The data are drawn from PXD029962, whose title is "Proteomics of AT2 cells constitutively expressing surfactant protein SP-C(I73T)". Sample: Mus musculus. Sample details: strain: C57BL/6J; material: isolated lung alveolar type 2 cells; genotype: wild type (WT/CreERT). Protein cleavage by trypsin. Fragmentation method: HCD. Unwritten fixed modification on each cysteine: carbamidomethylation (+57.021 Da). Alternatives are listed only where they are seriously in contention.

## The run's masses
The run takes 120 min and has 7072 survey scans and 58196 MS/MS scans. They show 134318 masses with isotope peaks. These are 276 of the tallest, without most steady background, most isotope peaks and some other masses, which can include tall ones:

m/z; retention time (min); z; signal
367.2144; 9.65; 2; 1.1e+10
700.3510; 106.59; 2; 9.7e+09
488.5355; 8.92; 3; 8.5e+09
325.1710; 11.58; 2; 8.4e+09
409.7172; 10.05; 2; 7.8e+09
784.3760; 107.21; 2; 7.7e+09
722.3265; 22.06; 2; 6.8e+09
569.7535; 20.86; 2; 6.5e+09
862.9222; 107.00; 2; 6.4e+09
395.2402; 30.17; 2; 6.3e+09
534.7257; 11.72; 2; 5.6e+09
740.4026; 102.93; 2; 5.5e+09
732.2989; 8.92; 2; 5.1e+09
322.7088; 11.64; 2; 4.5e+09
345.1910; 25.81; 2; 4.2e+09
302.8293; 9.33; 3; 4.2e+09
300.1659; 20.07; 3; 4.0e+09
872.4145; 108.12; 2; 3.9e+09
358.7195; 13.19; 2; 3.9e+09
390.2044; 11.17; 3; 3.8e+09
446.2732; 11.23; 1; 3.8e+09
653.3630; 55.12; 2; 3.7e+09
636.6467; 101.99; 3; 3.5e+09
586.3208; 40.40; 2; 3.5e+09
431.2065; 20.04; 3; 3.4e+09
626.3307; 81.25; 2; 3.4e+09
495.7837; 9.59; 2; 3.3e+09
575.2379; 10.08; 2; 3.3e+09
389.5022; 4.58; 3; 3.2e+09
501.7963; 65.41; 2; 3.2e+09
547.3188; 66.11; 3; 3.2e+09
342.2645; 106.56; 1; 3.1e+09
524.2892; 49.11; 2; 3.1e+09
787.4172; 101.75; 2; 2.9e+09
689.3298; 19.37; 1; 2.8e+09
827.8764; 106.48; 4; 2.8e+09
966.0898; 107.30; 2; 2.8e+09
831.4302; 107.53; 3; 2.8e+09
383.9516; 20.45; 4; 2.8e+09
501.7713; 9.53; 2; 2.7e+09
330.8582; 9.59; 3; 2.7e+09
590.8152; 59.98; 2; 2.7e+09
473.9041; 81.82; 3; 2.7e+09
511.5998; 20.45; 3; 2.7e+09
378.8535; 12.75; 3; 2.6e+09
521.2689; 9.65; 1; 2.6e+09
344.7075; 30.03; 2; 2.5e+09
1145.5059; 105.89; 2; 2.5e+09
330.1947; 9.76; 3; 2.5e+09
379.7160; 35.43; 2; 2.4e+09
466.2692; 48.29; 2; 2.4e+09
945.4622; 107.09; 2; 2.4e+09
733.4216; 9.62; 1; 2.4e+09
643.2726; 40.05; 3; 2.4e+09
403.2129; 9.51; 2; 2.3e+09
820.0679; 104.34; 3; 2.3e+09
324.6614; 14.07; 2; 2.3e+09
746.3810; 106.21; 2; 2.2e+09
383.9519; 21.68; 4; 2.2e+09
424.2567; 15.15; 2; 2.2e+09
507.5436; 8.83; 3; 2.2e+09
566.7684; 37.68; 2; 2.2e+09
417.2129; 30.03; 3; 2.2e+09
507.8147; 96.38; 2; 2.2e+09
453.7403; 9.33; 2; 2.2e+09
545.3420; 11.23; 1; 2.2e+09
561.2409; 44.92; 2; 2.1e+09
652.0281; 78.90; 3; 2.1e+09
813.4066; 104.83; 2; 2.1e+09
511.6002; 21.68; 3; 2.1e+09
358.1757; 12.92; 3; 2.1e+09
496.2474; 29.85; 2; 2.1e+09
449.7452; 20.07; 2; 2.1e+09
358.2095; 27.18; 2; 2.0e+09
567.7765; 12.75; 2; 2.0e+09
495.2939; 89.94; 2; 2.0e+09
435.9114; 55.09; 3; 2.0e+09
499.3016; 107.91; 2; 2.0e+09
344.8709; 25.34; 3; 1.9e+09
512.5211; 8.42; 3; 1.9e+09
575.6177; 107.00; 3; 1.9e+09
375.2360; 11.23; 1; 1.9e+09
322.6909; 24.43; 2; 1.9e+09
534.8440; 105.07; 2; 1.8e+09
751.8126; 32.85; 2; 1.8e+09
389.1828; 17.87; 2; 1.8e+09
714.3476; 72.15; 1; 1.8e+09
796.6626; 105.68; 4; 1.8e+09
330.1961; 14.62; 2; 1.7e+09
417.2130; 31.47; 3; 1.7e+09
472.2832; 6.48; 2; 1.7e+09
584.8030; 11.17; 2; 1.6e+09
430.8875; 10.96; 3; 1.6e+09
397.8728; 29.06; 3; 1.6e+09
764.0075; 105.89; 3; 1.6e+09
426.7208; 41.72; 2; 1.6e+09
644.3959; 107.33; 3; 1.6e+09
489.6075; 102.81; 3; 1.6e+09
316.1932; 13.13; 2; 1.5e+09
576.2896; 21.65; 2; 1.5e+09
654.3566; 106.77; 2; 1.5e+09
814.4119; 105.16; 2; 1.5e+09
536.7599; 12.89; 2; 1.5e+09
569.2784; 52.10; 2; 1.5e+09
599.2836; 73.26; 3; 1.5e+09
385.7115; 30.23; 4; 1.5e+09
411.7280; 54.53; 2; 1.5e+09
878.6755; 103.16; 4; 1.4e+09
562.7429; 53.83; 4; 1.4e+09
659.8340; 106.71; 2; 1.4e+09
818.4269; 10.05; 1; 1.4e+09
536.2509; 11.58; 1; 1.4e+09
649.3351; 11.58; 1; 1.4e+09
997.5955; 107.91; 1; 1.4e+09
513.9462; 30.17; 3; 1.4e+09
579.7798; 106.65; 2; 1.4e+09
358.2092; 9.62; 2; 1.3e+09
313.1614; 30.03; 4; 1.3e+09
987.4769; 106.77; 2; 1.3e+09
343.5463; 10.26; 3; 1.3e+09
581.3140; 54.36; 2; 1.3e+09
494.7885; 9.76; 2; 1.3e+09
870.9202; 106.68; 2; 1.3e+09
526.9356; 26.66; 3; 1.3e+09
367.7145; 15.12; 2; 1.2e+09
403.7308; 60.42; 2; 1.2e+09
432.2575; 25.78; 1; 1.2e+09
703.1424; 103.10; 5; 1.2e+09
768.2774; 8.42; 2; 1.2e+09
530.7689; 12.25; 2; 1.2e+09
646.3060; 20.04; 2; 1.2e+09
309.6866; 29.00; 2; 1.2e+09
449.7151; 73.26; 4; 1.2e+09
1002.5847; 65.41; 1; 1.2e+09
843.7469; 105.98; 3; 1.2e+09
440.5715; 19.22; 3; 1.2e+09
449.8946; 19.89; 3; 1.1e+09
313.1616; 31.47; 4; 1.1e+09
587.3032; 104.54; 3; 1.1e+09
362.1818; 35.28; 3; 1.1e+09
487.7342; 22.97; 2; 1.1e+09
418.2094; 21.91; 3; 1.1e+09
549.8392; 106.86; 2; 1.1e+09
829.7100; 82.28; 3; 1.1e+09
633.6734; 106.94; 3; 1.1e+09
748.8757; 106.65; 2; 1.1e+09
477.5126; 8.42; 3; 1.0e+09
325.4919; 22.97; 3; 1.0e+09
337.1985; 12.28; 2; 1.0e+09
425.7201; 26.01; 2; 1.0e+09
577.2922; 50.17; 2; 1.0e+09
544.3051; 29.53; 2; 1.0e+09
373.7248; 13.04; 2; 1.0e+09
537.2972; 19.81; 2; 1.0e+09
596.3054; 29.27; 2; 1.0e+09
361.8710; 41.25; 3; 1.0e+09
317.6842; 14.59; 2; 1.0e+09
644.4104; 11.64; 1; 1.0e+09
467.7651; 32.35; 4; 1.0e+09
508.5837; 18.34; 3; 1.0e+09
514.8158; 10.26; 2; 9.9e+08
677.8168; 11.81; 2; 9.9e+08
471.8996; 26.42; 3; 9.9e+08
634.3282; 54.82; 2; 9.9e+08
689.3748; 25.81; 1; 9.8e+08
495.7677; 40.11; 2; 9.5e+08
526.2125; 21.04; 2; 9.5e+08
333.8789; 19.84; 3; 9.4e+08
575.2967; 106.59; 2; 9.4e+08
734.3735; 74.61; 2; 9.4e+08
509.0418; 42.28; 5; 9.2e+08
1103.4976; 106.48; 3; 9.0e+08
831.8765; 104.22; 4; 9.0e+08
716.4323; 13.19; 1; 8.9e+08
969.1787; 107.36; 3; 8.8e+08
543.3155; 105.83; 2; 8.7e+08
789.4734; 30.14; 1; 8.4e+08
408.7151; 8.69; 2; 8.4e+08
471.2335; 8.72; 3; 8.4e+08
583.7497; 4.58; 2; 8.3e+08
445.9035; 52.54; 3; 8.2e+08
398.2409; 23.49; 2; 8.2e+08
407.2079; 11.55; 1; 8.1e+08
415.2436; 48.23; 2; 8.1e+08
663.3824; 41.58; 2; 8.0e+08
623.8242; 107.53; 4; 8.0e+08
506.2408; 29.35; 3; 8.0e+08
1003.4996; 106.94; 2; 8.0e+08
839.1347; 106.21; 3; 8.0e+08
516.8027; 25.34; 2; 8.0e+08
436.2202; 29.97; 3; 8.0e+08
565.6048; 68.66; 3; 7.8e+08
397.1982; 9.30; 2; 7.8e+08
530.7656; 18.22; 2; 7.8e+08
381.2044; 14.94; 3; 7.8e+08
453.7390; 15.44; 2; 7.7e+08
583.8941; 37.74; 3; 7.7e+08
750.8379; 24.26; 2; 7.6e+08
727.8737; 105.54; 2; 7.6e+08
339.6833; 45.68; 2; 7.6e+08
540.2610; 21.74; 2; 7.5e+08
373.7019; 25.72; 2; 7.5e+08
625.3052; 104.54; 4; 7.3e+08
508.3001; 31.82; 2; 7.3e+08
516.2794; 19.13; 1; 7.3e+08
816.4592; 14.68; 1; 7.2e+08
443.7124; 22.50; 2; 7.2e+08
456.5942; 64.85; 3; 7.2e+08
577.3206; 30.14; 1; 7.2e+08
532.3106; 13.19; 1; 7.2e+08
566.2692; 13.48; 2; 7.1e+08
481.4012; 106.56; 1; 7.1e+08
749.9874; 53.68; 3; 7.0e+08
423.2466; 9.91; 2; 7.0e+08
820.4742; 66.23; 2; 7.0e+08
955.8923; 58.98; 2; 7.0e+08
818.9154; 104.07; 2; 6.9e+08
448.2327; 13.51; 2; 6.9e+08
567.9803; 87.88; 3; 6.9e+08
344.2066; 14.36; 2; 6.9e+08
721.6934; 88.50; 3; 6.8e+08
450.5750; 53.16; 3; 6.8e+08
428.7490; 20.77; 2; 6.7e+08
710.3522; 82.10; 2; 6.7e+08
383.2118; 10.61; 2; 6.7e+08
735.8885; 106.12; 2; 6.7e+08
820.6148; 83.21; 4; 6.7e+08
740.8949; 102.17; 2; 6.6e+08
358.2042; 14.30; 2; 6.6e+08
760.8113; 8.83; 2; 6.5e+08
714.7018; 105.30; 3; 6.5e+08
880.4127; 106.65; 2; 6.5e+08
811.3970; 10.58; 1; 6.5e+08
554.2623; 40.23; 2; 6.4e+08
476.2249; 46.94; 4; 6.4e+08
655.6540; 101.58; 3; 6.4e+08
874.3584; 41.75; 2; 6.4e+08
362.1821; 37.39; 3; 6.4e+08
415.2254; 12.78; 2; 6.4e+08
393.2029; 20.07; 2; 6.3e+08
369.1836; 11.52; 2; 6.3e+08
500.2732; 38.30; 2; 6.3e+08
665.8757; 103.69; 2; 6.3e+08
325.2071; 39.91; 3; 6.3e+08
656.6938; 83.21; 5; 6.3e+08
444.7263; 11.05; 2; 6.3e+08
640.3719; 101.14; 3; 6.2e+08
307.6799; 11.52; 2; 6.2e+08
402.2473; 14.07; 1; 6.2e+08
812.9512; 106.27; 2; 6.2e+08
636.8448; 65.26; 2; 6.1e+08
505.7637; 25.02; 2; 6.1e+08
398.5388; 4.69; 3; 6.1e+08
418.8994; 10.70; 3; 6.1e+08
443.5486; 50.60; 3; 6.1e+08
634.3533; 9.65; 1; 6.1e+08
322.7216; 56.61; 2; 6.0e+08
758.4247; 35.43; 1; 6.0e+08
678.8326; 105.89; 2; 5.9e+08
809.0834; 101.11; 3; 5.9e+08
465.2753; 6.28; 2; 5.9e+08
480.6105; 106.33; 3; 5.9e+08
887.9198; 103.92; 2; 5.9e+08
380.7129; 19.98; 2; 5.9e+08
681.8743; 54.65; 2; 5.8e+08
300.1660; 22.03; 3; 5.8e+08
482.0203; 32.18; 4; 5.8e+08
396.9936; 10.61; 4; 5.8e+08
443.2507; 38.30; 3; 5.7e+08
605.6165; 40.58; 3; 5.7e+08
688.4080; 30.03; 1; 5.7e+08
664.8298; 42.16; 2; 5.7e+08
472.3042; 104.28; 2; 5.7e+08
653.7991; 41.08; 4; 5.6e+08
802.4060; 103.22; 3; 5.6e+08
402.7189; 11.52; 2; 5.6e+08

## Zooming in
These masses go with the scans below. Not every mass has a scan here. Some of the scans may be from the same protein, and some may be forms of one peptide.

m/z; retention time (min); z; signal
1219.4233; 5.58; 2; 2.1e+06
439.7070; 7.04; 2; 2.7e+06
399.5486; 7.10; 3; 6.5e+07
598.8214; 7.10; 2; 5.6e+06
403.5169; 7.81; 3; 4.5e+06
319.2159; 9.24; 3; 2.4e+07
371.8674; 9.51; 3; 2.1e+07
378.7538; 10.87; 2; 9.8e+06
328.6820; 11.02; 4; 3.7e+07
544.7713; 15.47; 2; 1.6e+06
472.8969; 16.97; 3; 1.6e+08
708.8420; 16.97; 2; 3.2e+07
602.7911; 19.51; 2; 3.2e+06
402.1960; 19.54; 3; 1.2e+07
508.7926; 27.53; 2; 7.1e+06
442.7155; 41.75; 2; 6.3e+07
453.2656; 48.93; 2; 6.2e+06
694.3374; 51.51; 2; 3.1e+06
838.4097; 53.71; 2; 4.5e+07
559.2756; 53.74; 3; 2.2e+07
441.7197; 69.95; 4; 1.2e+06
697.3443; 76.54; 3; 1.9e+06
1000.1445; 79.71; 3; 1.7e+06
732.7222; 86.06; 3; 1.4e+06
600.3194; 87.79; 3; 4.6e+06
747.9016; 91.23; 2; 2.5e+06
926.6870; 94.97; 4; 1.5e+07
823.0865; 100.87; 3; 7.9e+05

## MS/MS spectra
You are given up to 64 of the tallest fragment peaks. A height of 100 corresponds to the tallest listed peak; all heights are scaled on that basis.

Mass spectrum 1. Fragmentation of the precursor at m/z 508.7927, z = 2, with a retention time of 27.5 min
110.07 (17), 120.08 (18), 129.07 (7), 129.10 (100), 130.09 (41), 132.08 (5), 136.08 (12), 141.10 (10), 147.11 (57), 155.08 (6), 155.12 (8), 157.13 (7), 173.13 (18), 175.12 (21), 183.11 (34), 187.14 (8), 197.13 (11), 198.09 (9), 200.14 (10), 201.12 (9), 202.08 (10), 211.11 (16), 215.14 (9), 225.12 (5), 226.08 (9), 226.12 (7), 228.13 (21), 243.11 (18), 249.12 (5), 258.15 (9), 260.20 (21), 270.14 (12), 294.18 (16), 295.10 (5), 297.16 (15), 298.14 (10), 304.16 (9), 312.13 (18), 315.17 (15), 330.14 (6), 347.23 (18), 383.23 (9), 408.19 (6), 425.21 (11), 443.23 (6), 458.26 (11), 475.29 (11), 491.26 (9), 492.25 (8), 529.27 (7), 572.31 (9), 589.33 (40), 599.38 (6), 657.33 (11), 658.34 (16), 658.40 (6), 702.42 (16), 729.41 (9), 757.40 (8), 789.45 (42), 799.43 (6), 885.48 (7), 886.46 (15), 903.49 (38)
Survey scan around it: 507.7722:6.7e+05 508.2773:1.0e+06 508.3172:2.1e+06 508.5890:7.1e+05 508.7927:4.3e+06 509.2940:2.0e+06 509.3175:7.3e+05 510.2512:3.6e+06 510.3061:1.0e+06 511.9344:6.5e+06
Leading candidate: INSLNQSIK
How sure: very high, 99%
Peak identities:
y1: 147.11
y2: 260.20
y3: 347.23
y4: 475.29
y5: 589.33
y6: 702.42
y7: 789.45
y8: 903.49
b2: 228.13
b3: 315.17
y1-H2O: 129.10
y1-NH3: 130.09
y4-NH3: 458.26
y5-NH3: 572.31
y8-H2O: 885.48
y8-NH3: 886.46
b2-NH3: 211.11
b3-H2O: 297.16
b3-NH3: 298.14
a2: 200.14
int SL-CO: 173.13
int SL-H2O: 183.11
int SL: 201.12
int NS: 202.08
int NQ: 243.11
int NQS-H2O: 312.13
int NQS: 330.14
int SLNQ: 443.23

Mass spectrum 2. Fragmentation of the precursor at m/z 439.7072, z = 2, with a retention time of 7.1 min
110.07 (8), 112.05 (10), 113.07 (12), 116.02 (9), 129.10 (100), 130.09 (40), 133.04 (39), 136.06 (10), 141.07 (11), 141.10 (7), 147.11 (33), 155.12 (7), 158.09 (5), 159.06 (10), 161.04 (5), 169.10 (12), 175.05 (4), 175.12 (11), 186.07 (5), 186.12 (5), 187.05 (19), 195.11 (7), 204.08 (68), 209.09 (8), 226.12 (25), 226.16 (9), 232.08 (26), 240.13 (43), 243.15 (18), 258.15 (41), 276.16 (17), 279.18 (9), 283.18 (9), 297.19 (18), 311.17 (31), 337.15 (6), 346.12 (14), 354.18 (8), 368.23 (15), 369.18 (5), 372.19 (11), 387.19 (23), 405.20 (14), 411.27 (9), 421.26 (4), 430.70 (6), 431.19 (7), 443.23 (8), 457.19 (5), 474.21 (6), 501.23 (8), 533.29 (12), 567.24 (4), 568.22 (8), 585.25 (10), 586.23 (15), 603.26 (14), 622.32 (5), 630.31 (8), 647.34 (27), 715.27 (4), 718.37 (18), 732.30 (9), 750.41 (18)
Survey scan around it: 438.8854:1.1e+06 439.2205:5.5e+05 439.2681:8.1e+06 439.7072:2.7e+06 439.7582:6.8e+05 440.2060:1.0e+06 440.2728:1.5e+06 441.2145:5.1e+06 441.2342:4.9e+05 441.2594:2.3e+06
Leading candidate: CANKEEK
How sure: very high, 99%
Peak identities:
y1: 147.11
y2: 276.16
y3: 405.20
y4: 533.29
y5: 647.34
y6: 718.37
b2: 232.08
b3: 346.12
b4: 474.21
b5: 603.26
b6: 732.30
y1-H2O: 129.10
y1-NH3: 130.09
y2-H2O: 258.15
y3-H2O: 387.19
y5-NH3: 630.31
b4-NH3: 457.19
b5-H2O: 585.25
b5-NH3: 586.23
b6-NH3: 715.27
a1: 133.04
a2: 204.08
precursor-H2O^2: 430.70
precursor-NH3^2: 431.19
int NK: 243.15
int NKE-H2O: 354.18
int NKE: 372.19
int ANKE: 443.23
int NKEE: 501.23

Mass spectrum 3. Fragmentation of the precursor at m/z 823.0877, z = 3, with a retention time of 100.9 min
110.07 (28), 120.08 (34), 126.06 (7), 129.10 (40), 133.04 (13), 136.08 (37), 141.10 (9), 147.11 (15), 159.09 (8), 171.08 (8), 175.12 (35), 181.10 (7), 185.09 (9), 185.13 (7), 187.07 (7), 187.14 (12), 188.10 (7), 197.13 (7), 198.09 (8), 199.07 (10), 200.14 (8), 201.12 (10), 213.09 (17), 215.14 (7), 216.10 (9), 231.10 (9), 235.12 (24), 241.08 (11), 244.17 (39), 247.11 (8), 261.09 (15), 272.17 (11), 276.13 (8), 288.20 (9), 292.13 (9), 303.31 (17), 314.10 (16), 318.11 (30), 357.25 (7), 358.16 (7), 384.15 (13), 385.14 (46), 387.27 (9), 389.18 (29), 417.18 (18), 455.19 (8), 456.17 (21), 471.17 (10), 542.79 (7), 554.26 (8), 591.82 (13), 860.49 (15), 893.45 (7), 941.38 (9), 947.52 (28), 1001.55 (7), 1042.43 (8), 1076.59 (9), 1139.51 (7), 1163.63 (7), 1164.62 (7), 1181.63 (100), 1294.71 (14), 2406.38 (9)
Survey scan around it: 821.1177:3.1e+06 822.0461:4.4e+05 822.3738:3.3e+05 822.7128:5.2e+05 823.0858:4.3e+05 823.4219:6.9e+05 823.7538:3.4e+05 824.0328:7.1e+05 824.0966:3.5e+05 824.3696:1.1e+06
Leading candidate: QSDAAVEEETILPHSSSVAEVLR
How sure: high, 90%
Peak identities:
y1: 175.12
y2: 288.20
y3: 387.27
y8: 860.49
y9: 947.52
y10^2: 542.79
y11: 1181.63
y12: 1294.71
b2: 216.10
y11-H2O: 1163.63
b2-H2O: 198.09
b2-NH3: 199.07
b3-NH3: 314.10
b4-H2O: 384.15
b4-NH3: 385.14
b5-H2O: 455.19
b5-NH3: 456.17
b6-H2O: 554.26
b9-H2O: 941.38
b10-H2O: 1042.43
a2: 188.10
int DA: 187.07
int TI-CO: 187.14
int TI-H2O: 197.13
int ET-H2O: 213.09
int TI: 215.14
int ET: 231.10
int PH: 235.12
int VEE: 358.16
H immonium: 110.07

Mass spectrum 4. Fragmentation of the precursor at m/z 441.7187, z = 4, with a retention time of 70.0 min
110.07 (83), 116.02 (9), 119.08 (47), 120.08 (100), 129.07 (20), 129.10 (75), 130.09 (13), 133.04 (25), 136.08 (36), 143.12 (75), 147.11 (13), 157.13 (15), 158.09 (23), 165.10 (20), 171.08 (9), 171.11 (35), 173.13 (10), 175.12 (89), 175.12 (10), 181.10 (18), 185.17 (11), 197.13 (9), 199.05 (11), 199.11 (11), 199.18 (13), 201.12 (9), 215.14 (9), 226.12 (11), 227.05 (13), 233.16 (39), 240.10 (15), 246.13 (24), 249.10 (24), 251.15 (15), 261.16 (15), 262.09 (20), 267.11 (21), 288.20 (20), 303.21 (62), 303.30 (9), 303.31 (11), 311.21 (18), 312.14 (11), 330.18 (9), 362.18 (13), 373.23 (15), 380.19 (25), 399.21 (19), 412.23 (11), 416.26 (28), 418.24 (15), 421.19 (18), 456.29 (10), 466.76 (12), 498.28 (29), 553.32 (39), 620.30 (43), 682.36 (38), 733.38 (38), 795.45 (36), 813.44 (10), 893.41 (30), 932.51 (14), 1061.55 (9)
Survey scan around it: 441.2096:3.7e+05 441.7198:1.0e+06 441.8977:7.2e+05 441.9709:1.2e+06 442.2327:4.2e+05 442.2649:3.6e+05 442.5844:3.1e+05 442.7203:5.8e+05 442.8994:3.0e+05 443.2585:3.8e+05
Leading candidate: TCEQALEHLEHQLR
How sure: very high, 99%
Peak identities:
y1: 175.12
y2: 288.20
y3: 416.26
y4: 553.32
y5: 682.36
y6: 795.45
y7: 932.51
y7^2: 466.76
y8: 1061.55
b2: 262.09
y1-NH3: 158.09
int LEH-H2O: 362.18
int LEH: 380.19
H immonium: 110.07
C(cam) immonium: 133.04

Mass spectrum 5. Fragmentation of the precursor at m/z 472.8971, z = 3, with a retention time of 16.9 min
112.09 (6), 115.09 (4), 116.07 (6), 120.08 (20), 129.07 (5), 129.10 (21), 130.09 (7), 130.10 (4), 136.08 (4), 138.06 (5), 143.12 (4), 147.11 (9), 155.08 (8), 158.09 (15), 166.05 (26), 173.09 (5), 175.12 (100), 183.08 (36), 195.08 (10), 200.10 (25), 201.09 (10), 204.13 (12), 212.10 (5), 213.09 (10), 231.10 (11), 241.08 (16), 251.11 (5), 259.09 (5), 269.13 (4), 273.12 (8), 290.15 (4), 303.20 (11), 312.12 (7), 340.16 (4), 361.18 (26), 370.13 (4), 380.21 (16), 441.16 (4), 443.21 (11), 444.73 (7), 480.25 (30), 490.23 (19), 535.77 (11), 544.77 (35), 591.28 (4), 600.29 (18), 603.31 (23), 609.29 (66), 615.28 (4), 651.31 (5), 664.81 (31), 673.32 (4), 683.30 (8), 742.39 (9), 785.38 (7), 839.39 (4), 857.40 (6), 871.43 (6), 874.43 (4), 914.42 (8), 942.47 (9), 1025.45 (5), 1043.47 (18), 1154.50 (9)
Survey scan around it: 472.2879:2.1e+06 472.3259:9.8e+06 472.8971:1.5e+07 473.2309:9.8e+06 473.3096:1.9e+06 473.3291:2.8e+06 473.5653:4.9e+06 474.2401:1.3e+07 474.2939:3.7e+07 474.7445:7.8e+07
Leading candidate: AQEEAERLEADR
How sure: very high, 99%
Peak identities:
y1: 175.12
y2: 290.15
y3: 361.18
y4: 490.23
y5: 603.31
y6^2: 380.21
y7^2: 444.73
y8^2: 480.25
y9^2: 544.77
y10^2: 609.29
y11^2: 673.32
b2: 200.10
y1-NH3: 158.09
y2-NH3: 273.12
y6-NH3: 742.39
y7-NH3: 871.43
y8-NH3: 942.47
y9-H2O^2: 535.77
y10-H2O^2: 600.29
y11-NH3^2: 664.81
b2-NH3: 183.08
b3-NH3: 312.12
b4-NH3: 441.16
int EA-CO: 173.09
int EA: 201.09
int EE-CO: 231.10
int EE-H2O: 241.08
int EE: 259.09
R-NH3 immonium: 112.09

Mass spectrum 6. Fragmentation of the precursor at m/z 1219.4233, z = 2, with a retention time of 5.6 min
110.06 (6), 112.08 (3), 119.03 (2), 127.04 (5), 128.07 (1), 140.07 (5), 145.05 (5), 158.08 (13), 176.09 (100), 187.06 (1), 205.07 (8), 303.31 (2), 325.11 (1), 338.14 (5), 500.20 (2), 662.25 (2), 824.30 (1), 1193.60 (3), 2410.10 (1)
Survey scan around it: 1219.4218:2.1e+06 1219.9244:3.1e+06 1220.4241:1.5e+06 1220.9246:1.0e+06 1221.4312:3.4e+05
Leading candidate: no peptide assigned

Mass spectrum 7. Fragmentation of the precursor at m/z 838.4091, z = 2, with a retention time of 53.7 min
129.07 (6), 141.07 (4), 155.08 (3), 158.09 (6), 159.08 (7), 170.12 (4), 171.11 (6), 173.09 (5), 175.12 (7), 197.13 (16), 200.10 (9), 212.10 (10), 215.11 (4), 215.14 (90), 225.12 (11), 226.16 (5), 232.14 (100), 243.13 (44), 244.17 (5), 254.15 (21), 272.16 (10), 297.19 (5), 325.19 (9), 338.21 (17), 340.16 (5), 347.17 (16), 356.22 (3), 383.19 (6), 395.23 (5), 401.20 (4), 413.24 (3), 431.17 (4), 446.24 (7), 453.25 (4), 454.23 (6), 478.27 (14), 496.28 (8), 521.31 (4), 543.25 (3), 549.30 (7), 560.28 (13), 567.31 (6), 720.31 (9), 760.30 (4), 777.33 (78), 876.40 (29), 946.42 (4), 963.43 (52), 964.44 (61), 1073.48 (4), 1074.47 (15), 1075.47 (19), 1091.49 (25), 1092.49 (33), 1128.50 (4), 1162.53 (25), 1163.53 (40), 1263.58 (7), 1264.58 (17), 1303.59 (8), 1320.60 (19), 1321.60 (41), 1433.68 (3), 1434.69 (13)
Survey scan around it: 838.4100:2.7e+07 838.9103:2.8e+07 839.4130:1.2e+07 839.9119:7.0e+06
Leading candidate: EILGTAQSVGCNVDGR
How sure: very high, 99%
Peak identities:
y1: 175.12
y2: 232.14
y3: 347.17
y4: 446.24
y5: 560.28
y6: 720.31
y7: 777.33
y8: 876.40
y9: 963.43
y10: 1091.49
y11: 1162.53
y12: 1263.58
y13: 1320.60
y14: 1433.68
b2: 243.13
b3: 356.22
b4: 413.24
y1-NH3: 158.09
y2-NH3: 215.11
y5-NH3: 543.25
y7-NH3: 760.30
y10-H2O: 1073.48
y10-NH3: 1074.47
b2-H2O: 225.12
b3-H2O: 338.21
b4-H2O: 395.23
b5-H2O: 496.28
b6-H2O: 567.31
a2: 215.14
int GT-H2O: 141.07
int TA-H2O: 155.08
int GT: 159.08
int LG: 171.11
int TA: 173.09
int AQ: 200.10
int LGT-H2O: 254.15
int LGT: 272.16
int VGCN: 431.17
y9 isotope: 964.44
y10-NH3 isotope: 1075.47
y10 isotope: 1092.49

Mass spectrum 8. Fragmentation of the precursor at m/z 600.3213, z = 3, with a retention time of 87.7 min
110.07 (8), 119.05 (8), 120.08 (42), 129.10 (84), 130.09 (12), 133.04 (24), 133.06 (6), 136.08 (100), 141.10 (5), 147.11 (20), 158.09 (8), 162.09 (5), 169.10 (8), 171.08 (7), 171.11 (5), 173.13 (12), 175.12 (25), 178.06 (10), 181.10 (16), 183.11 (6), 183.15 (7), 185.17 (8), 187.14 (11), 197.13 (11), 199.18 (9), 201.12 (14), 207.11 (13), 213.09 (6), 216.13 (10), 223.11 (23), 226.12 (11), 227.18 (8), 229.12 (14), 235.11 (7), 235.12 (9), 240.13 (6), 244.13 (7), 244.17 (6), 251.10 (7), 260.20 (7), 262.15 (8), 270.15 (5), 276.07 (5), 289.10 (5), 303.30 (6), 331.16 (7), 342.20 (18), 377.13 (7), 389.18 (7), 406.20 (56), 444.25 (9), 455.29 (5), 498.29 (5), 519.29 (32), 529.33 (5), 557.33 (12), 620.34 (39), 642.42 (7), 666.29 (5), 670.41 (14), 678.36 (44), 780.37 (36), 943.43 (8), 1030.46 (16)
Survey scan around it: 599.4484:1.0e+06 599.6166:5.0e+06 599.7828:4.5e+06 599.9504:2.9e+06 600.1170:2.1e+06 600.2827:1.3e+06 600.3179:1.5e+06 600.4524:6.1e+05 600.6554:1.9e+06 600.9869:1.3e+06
Leading candidate: SKDIILVSYCTLGSSR
How sure: very high, 99%
Peak identities:
y1: 175.12
y2: 262.15
y4: 406.20
y5: 519.29
y6: 620.34
y7: 780.37
y8: 943.43
y9: 1030.46
y12^2: 678.36
b2: 216.13
b3: 331.16
b4: 444.25
b5: 557.33
b6: 670.41
y1-NH3: 158.09
y4-NH3: 389.18
a5: 529.33
a6: 642.42
int LG: 171.11
int II-CO: 199.18
int DI-CO: 201.12
int SY-CO: 223.11
int II: 227.18
int DI: 229.12
int KD: 244.13
int SY: 251.10
int DII: 342.20
int DIIL: 455.29
C(cam) immonium: 133.04
Y immonium: 136.08

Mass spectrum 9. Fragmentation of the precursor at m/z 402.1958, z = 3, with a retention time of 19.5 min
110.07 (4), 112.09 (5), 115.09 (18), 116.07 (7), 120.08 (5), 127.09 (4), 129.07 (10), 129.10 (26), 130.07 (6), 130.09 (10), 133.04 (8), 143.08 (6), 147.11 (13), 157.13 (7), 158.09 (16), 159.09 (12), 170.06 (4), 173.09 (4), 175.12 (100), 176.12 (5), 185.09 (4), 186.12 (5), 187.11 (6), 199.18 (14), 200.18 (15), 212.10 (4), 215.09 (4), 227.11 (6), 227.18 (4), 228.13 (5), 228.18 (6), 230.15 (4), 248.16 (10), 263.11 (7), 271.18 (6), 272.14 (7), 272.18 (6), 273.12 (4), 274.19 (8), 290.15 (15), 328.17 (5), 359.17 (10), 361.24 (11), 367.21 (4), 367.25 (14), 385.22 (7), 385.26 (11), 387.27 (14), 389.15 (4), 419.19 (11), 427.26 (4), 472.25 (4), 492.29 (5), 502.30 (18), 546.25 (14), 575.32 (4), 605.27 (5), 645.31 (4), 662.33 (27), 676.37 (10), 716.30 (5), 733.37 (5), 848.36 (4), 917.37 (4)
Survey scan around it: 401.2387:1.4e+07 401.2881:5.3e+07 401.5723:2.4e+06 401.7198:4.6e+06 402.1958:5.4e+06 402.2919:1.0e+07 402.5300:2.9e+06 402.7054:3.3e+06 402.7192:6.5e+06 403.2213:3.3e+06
Leading candidate: LSRDQWEDR
How sure: very high, 99%
Peak identities:
y1: 175.12
y2: 290.15
y3: 419.19
y4: 605.27
y6: 848.36
y8^2: 546.25
b4: 472.25
y1-NH3: 158.09
y2-H2O: 272.14
y2-NH3: 273.12
y5-NH3: 716.30
int SRD: 359.17
R-NH3 immonium: 112.09
W immonium: 159.09

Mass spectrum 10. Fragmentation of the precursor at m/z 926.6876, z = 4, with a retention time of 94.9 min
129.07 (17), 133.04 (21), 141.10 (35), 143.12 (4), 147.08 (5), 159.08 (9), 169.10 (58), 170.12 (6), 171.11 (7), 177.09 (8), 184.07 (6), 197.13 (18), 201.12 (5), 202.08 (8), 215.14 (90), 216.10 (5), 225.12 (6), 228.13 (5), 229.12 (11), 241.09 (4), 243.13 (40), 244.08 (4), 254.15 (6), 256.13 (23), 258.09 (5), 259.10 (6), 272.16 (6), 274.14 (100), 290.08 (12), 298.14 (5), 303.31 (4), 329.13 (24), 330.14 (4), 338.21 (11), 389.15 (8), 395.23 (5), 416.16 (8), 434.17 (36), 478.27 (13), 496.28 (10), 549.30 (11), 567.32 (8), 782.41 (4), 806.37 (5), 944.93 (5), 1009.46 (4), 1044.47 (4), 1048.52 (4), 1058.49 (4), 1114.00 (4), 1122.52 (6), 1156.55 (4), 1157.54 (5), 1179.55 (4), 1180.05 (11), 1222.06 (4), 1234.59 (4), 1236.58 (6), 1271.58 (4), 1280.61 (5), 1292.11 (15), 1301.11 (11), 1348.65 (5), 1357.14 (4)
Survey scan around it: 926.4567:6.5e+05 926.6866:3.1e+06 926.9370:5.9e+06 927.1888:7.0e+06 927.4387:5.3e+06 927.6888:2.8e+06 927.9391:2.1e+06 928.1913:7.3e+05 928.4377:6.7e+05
Leading candidate: EILGTAQSVGCNVDGRHPHDIIDDINSGAVECPAS
How sure: low, 60%
Peak identities:
y2: 177.09
y3: 274.14
y4: 434.17
b2: 243.13
y2-H2O: 159.08
y3-H2O: 256.13
y4-H2O: 416.16
b2-H2O: 225.12
b3-H2O: 338.21
b4-H2O: 395.23
b5-H2O: 496.28
b6-H2O: 567.32
b8-H2O: 782.41
b23-NH3^2: 1234.59
b24-NH3^2: 1292.11
b25-NH3^2: 1348.65
a2: 215.14
int GA: 129.07
int PA-CO: 141.10
int LG-CO: 143.12
int PA: 169.10
int LG: 171.11
int NS-H2O: 184.07
int DI-CO: 201.12
int NS: 202.08
int QS: 216.10
int IN: 228.13
int DI: 229.12
int NSG-H2O: 241.09
int LGT-H2O: 254.15
int CP: 258.09
int NSG: 259.10
int LGT: 272.16
int EC: 290.08
int CPA: 329.13
int NSGA: 330.14
int VEC: 389.15
C(cam) immonium: 133.04

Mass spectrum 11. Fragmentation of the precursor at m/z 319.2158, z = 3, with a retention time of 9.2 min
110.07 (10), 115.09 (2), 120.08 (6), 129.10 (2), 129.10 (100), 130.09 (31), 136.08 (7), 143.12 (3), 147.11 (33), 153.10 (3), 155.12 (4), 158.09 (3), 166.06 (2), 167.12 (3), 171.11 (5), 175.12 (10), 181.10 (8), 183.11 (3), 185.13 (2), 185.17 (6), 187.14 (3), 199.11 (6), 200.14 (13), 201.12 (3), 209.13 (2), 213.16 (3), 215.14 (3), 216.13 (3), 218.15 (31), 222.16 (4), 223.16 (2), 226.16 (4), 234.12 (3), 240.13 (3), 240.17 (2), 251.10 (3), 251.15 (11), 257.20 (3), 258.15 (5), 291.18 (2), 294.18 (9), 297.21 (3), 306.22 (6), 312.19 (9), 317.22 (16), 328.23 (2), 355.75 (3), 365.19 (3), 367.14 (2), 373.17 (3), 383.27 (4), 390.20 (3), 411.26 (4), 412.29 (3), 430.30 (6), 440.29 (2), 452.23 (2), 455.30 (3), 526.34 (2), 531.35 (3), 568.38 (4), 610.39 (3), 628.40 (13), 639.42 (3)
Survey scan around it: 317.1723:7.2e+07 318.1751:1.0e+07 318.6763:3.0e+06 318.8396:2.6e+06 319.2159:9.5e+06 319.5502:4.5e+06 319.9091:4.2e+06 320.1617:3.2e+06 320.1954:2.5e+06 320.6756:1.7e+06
Leading candidate: AKKPTLVAK
How sure: very high, 99%
Peak identities:
y1: 147.11
y2: 218.15
y3: 317.22
y4: 430.30
y5: 531.35
y6: 628.40
b2: 200.14
b3: 328.23
b5: 526.34
b6: 639.42
y1-H2O: 129.10
y1-NH3: 130.09
y2-NH3: 201.12
y4-H2O: 412.29
y6-H2O: 610.39
b2-NH3: 183.11
int PTL-H2O: 294.18
int PTL: 312.19
int PTLV: 411.26
int KPTL: 440.29
int KKPT: 455.30

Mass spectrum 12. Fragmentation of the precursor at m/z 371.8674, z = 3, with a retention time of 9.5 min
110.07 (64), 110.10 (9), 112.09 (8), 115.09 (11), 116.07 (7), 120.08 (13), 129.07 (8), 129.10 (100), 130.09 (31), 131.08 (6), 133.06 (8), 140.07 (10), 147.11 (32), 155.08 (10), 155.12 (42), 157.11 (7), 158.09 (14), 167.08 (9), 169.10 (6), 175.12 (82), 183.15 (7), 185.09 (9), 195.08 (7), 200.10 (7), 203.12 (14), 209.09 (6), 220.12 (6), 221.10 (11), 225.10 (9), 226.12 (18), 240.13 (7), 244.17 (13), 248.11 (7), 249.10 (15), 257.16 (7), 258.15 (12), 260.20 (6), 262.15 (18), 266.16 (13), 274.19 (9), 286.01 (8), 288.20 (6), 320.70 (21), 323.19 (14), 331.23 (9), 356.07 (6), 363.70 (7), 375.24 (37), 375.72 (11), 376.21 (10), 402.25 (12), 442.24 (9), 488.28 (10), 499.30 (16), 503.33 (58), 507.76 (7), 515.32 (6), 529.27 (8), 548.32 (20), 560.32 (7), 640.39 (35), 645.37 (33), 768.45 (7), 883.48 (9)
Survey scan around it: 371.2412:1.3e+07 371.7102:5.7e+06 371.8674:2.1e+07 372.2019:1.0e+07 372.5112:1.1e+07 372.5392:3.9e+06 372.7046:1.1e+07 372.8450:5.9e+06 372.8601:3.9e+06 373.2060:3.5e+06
Leading candidate: VMDQHKLSR
How sure: very high, 99%
Peak identities:
y1: 175.12
y2: 262.15
y3: 375.24
y4: 503.33
y5: 640.39
y5^2: 320.70
y6: 768.45
y7: 883.48
y7^2: 442.24
y8^2: 507.76
y1-H2O: 157.11
y1-NH3: 158.09
y6-H2O^2: 375.72
y6-NH3^2: 376.21
a2: 203.12
H immonium: 110.07
R-NH3 immonium: 112.09

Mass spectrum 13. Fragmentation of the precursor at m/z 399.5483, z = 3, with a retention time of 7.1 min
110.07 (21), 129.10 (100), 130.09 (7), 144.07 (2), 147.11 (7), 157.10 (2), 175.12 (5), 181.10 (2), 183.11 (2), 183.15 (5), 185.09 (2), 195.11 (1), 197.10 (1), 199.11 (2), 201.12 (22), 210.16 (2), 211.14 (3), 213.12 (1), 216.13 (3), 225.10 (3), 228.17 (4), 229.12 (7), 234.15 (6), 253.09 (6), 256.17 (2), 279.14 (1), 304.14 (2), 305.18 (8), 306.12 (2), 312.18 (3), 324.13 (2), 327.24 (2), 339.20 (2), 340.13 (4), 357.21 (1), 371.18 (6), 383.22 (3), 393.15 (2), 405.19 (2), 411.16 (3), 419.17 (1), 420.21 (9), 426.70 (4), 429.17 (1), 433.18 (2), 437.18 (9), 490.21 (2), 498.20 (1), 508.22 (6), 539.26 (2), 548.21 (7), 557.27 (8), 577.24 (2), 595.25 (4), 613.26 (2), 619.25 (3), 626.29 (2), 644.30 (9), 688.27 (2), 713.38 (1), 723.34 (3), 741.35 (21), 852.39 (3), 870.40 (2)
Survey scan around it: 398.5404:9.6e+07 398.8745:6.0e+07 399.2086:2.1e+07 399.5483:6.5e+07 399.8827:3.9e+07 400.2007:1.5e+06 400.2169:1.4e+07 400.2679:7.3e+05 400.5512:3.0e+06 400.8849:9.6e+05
Leading candidate: VKVEPSHDASK
How sure: very high, 99%
Peak identities:
y1: 147.11
y2: 234.15
y3: 305.18
y4: 420.21
y5: 557.27
y5^2: 279.14
y6: 644.30
y7: 741.35
y7^2: 371.18
y8: 870.40
b2: 228.17
b3: 327.24
y1-H2O: 129.10
y1-NH3: 130.09
y2-H2O: 216.13
y5-H2O: 539.26
y6-H2O: 626.29
y7-H2O: 723.34
y8-H2O: 852.39
y8-H2O^2: 426.70
b2-H2O: 210.16
b2-NH3: 211.14
int HDA: 324.13
int KVE-H2O: 339.20
int SHD: 340.13
int KVE: 357.21
int SHDA: 411.16
int PSHD: 437.18
int PSHDA: 508.22
int PSHDAS: 595.25
H immonium: 110.07

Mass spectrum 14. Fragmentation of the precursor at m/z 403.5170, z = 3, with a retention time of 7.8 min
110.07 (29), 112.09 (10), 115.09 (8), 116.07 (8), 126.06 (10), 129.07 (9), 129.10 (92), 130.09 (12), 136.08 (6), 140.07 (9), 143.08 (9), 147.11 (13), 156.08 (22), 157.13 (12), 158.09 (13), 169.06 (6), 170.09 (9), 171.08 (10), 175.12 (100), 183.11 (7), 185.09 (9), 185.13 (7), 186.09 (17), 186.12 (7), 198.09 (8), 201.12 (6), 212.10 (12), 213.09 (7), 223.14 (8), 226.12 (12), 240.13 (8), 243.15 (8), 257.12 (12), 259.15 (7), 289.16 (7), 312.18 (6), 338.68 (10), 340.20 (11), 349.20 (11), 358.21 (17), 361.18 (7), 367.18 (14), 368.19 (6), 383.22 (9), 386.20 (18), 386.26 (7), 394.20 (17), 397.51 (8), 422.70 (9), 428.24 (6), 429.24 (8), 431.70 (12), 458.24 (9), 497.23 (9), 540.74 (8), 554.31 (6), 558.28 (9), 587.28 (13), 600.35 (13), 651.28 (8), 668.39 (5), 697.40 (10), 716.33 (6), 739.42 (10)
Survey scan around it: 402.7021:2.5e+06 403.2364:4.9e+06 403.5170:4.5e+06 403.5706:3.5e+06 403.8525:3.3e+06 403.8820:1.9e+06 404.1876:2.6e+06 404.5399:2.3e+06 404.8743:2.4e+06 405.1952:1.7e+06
Leading candidate: QSMESERADR
How sure: very high, 99%
Peak identities:
y1: 175.12
y3: 361.18
y4^2: 259.15
y6^2: 367.18
y7^2: 431.70
y8^2: 497.23
y9^2: 540.74
y1-NH3: 158.09
y6-NH3: 716.33
y7-H2O^2: 422.70
b2-H2O: 198.09
precursor-H2O^3: 397.51
R-NH3 immonium: 112.09

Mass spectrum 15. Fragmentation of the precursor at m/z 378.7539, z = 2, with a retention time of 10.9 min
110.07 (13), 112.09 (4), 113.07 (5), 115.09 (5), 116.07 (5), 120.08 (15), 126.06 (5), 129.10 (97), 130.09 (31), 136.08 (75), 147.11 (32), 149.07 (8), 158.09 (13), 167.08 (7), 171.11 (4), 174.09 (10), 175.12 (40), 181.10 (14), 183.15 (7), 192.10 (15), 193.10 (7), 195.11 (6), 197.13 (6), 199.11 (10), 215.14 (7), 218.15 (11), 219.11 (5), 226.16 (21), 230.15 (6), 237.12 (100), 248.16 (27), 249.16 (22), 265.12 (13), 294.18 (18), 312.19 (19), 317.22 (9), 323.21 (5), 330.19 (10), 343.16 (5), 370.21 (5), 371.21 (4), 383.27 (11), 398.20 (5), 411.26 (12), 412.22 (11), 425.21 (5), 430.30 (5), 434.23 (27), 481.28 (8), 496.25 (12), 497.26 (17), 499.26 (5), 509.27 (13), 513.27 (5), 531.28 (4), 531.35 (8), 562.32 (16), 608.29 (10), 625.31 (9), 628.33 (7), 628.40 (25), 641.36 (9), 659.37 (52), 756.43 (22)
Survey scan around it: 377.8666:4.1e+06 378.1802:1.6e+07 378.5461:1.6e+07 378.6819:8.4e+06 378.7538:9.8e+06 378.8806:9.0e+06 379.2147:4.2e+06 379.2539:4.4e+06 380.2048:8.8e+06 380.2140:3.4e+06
Compared with scan 11, this peptide measures about 199.13 Da lighter. The peaks in common include that scan's y1, y2, y3, y4, y5 and y6.
Leading candidate: KPTLVAK
How sure: high, 90%
Peak identities:
y1: 147.11
y2: 218.15
y3: 317.22
y4: 430.30
y5: 531.35
y6: 628.40
b2: 226.16
y1-H2O: 129.10
y1-NH3: 130.09

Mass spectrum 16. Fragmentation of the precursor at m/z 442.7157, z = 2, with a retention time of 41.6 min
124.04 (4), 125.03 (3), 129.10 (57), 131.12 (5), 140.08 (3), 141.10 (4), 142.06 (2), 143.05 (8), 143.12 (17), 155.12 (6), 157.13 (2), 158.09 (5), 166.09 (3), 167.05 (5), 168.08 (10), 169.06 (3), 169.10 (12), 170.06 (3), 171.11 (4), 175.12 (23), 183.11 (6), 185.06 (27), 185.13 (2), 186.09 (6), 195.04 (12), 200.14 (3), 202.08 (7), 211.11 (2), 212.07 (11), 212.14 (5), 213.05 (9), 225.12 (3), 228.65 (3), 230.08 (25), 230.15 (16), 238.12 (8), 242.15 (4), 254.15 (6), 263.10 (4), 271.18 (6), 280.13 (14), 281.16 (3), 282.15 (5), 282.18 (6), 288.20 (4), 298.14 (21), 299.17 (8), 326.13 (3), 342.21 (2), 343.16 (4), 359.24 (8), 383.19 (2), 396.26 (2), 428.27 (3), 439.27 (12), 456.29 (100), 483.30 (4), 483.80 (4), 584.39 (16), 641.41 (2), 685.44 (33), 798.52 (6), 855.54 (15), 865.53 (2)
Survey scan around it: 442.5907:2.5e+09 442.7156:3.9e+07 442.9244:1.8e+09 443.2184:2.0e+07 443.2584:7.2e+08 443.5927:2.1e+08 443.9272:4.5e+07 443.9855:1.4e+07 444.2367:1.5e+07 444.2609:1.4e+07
Leading candidate: unidentified

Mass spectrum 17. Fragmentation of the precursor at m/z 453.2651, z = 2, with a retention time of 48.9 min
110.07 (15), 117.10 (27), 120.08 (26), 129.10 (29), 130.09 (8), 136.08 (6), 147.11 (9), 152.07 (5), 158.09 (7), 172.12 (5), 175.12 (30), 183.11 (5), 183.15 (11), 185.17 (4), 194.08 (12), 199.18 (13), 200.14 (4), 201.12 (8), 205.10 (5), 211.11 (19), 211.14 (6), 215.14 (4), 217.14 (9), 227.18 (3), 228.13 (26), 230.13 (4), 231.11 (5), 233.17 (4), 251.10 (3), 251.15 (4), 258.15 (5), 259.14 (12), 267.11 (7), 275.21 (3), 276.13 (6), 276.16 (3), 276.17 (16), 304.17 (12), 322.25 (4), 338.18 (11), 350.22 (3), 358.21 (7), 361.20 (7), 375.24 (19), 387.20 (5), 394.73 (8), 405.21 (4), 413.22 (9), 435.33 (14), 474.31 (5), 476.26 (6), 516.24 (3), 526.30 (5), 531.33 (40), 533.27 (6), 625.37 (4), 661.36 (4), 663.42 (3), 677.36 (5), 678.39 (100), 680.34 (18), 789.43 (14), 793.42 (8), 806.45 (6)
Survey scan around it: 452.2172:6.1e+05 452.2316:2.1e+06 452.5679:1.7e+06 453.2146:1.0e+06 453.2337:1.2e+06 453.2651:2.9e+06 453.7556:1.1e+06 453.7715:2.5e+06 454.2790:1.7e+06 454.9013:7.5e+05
Leading candidate: VQFGVVTR
How sure: very high, 99%
Peak identities:
y1: 175.12
y2: 276.17
y3: 375.24
y4: 474.31
y5: 531.33
y6: 678.39
y7: 806.45
b2: 228.13
y1-NH3: 158.09
y2-NH3: 259.14
y3-NH3: 358.21
y6-NH3: 661.36
y7-NH3: 789.43
y7-H2O^2: 394.73
b2-NH3: 211.11
a2: 200.14
int VT-H2O: 183.11
int VT: 201.12
int FG: 205.10
int QF: 276.13
int FGV: 304.17
F immonium: 120.08

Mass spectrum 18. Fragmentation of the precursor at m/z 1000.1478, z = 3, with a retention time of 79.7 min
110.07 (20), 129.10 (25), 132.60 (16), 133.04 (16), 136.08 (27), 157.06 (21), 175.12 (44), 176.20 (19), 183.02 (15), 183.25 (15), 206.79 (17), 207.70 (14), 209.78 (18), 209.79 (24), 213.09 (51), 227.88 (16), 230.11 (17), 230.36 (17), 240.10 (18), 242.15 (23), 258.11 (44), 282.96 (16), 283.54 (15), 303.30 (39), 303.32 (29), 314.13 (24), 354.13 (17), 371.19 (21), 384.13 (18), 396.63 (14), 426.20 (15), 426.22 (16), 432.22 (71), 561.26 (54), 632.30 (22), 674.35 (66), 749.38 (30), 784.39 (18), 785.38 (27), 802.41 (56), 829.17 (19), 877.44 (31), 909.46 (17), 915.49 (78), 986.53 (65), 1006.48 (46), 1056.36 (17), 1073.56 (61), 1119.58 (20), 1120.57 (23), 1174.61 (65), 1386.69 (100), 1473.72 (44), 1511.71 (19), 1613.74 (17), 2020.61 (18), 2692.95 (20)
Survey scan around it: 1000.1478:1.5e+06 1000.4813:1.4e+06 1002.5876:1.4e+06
Leading candidate: KYEQTVQELSSACSPDTSALQLEQER with an M+1 precursor
How sure: very high, 99%
Peak identities:
y1: 175.12
y3: 432.22
y4: 561.26
y5: 674.35
y6: 802.41
y7: 915.49
y8: 986.53
y9: 1073.56
y10: 1174.61
y12: 1386.69
y13: 1473.72
b6: 749.38
b7: 877.44
b8: 1006.48
b9: 1119.58
y6-H2O: 784.39
y6-NH3: 785.38
b5-H2O: 632.30
int PD: 213.09
int QT: 230.11
int EQ-H2O: 240.10
int LQ: 242.15
int EQ: 258.11
int PDT: 314.13
int QEL: 371.19
C(cam) immonium: 133.04
Y immonium: 136.08

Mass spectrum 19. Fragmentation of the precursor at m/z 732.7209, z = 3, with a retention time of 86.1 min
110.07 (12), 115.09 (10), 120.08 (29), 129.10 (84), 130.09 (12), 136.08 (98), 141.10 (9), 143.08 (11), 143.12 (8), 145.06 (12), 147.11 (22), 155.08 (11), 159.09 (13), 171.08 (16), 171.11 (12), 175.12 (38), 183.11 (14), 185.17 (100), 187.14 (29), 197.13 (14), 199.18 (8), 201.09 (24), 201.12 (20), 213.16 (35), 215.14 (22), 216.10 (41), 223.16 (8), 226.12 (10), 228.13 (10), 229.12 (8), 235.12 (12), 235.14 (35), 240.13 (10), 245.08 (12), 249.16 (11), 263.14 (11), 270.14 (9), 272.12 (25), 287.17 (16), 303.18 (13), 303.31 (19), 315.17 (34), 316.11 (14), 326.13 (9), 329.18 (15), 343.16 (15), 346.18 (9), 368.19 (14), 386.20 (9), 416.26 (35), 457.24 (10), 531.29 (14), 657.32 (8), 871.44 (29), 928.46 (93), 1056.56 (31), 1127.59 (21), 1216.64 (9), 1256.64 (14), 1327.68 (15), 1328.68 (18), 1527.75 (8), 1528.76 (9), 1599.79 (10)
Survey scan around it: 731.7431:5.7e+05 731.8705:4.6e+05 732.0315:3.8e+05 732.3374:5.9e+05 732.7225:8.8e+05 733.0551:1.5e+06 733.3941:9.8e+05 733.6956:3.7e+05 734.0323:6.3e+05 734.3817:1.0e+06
Leading candidate: VLSGAVAAEAAEAKGPGWDLQR
How sure: very high, 99%
Peak identities:
y1: 175.12
y2: 303.18
y3: 416.26
y4: 531.29
y7: 871.44
y8: 928.46
y9: 1056.56
y10: 1127.59
y11: 1256.64
y12: 1327.68
y14: 1527.75
b2: 213.16
a2: 185.17
int SGA: 216.10
int GAV: 228.13
int AAE: 272.12
int SGAV: 315.17
int EAK: 329.18
int AAEA: 343.16
int EAKG: 386.20
W immonium: 159.09
y12 isotope: 1328.68
y14 isotope: 1528.76

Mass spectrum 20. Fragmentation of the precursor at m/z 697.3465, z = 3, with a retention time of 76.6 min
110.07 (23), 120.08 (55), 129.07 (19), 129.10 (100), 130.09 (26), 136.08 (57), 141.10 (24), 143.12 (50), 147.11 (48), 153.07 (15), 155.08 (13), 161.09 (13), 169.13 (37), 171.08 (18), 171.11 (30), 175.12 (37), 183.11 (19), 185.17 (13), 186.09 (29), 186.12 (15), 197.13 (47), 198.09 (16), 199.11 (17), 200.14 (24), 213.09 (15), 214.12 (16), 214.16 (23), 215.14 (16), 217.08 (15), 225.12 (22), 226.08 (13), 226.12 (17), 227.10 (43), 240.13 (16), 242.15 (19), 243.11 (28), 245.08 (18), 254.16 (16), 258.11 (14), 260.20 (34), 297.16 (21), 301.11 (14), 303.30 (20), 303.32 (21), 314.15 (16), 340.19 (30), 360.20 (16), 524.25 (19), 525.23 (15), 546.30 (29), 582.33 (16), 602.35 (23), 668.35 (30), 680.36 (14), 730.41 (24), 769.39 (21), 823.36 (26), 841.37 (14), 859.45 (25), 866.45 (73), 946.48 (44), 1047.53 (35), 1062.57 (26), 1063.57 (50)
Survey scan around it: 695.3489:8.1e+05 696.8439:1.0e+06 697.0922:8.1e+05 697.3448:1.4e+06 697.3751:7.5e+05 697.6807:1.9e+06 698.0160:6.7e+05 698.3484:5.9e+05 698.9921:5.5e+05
Leading candidate: QLGQDESTAITSEQNDILK
How sure: high, 90%
Peak identities:
y1: 147.11
y2: 260.20
y5: 602.35
y6: 730.41
y7: 859.45
y8: 946.48
y9: 1047.53
b2: 242.15
y1-H2O: 129.10
y1-NH3: 130.09
b2-NH3: 225.12
b5-H2O: 524.25
b5-NH3: 525.23
b8-H2O: 841.37
a2: 214.16
int GQD: 301.11

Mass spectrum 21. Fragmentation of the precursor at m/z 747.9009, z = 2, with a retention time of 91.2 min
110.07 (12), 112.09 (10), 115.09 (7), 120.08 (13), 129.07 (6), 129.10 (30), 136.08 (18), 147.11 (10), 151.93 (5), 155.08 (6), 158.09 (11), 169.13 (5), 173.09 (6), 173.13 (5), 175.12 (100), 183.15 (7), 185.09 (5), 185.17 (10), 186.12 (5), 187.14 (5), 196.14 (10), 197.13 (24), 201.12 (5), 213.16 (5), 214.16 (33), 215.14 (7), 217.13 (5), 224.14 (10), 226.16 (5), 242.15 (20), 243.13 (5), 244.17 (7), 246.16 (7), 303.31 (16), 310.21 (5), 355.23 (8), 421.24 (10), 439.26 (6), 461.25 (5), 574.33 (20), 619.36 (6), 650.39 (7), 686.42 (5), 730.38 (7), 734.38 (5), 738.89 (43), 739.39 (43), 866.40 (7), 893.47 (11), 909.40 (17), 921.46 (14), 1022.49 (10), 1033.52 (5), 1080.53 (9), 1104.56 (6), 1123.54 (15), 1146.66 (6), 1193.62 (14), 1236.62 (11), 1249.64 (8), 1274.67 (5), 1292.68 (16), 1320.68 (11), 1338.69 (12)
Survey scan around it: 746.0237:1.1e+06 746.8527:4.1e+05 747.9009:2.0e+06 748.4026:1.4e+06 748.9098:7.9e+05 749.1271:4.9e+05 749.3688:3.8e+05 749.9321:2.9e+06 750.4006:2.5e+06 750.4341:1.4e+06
Leading candidate: QLLTLSNELSQAR + a sodium ion in place of a proton (+21.982 Da) (site open)
How sure: high, 90%
Peak identities:
y1: 175.12
y2: 246.16
y4: 461.25
y5: 574.33
b2: 242.15
b3: 355.23
b8: 921.46
b11: 1249.64
b12: 1320.68
y1-NH3: 158.09
y8-NH3: 909.40
y9-NH3: 1022.49
y10-NH3: 1123.54
y11-NH3: 1236.62
b2-H2O: 224.14
b4-NH3: 439.26
b10-NH3: 1104.56
a2: 214.16
a8: 893.47
a12: 1292.68
precursor-H2O^2: 738.89
precursor-NH3^2: 739.39
int LS-CO: 173.13
int LT-CO: 187.14
int LT-H2O: 197.13
int LS: 201.12
int LT: 215.14
R-NH3 immonium: 112.09

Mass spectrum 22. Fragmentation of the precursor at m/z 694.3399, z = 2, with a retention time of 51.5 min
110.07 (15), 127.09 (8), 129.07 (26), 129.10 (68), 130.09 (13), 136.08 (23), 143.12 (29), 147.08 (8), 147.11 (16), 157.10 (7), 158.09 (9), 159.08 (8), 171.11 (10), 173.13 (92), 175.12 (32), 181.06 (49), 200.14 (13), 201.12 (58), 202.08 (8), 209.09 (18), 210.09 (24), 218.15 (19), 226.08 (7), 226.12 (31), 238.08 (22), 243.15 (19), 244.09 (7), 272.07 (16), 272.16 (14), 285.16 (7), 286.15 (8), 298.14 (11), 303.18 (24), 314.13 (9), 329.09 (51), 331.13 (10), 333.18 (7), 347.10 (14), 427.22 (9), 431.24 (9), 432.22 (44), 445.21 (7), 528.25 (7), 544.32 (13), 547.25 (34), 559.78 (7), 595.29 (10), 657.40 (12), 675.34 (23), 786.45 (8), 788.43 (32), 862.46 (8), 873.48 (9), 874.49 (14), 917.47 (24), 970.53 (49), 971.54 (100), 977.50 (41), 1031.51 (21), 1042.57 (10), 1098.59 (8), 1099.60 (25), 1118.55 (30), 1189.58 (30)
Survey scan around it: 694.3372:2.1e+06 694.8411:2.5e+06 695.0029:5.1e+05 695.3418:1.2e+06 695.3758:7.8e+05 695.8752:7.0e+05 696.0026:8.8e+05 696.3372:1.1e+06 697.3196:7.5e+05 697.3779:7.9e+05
Leading candidate: ECGAPSELLQQR
How sure: very high, 99%
Peak identities:
y1: 175.12
y2: 303.18
y3: 431.24
y4: 544.32
y5: 657.40
y6: 786.45
y7: 873.48
y8: 970.53
y10: 1098.59
b3: 347.10
y1-NH3: 158.09
y2-NH3: 286.15
b2-H2O: 272.07
b3-H2O: 329.09

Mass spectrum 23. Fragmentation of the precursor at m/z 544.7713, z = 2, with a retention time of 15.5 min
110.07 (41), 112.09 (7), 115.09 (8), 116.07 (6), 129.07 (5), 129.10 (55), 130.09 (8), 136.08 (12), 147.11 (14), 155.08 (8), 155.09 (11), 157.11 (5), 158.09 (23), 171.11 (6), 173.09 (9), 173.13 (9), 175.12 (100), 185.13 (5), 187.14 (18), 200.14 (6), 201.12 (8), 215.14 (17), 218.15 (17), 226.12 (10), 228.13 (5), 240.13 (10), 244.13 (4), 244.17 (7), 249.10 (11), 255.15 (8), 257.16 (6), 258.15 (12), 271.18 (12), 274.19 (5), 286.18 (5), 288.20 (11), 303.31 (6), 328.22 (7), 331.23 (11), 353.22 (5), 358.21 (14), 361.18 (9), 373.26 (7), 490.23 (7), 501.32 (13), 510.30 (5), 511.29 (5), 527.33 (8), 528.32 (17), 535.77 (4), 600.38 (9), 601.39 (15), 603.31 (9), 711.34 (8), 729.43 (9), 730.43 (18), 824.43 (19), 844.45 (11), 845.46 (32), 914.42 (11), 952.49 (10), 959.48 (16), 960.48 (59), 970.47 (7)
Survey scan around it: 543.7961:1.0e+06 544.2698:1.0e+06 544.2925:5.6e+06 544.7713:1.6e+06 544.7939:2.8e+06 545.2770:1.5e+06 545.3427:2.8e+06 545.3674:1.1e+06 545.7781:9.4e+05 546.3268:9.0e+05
Compared with scan 5, this peptide measures about 328.14 Da lighter. Shared peaks include that scan's y1, y3, y4 and y5.
Leading candidate: EAERLEADR
How sure: very high, 99%
Peak identities:
y1: 175.12
y3: 361.18
y4: 490.23
y5: 603.31
y8: 959.48
b8: 914.42
y1-H2O: 157.11
y1-NH3: 158.09
a2: 173.09
precursor-H2O^2: 535.77
R-NH3 immonium: 112.09

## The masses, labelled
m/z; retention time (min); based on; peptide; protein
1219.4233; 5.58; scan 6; unlabelled; -
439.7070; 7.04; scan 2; CANKEEK; Gsr
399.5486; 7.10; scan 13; VKVEPSHDASK; Flna
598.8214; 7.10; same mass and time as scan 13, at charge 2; VKVEPSHDASK; Flna
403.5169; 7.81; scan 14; QSMESERADR; Kcmf1
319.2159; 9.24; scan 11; AKKPTLVAK; Eef1d
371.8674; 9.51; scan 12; VMDQHKLSR; Ezr
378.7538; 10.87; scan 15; KPTLVAK; Eef1d
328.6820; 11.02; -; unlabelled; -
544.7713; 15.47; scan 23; EAERLEADR; Ezr
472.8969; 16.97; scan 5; AQEEAERLEADR; Ezr
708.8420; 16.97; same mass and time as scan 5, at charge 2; AQEEAERLEADR; Ezr
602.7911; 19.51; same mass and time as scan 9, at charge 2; LSRDQWEDR; Ezr
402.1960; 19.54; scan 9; LSRDQWEDR; Ezr
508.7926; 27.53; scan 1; INSLNQSIK; Armc10
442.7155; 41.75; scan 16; unlabelled; -
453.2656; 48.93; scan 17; VQFGVVTR; Hgs
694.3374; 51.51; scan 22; ECGAPSELLQQR; Abcc1
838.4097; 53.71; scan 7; EILGTAQSVGCNVDGR; Rpl12
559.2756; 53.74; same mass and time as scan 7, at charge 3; EILGTAQSVGCNVDGR; Rpl12
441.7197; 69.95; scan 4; TCEQALEHLEHQLR; ODAD3
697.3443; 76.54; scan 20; QLGQDESTAITSEQNDILK; Prrc2c
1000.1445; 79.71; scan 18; KYEQTVQELSSACSPDTSALQLEQER with an M+1 precursor; Trip11
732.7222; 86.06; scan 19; VLSGAVAAEAAEAKGPGWDLQR; Sart3
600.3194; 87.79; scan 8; SKDIILVSYCTLGSSR; Akr1c14
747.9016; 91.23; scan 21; QLLTLSNELSQAR plus a sodium ion in place of a proton (+21.982 Da), site not determined; Ezr
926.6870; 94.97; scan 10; EILGTAQSVGCNVDGRHPHDIIDDINSGAVECPAS (uncertain); Rpl12, if the peptide is right
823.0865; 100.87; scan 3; QSDAAVEEETILPHSSSVAEVLR; Trip11

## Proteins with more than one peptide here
- Scans 3 and 18: 2 peptides of Thyroid hormone receptor interactor 11 (Trip11, B2RY51). These scans cover residues 367-389 and 735-760 of its 1976 residues.
- Scans 5, 9, 12, 21 and 23: 5 peptides of Ezrin (Ezr, P26040). These scans cover residues 157-171, 382-393 and 530-542 of its 586 residues.
- Scans 11 and 15: 2 peptides of Elongation factor 1-delta (Eef1d, P57776). These scans cover residues 187-195 of its 281 residues.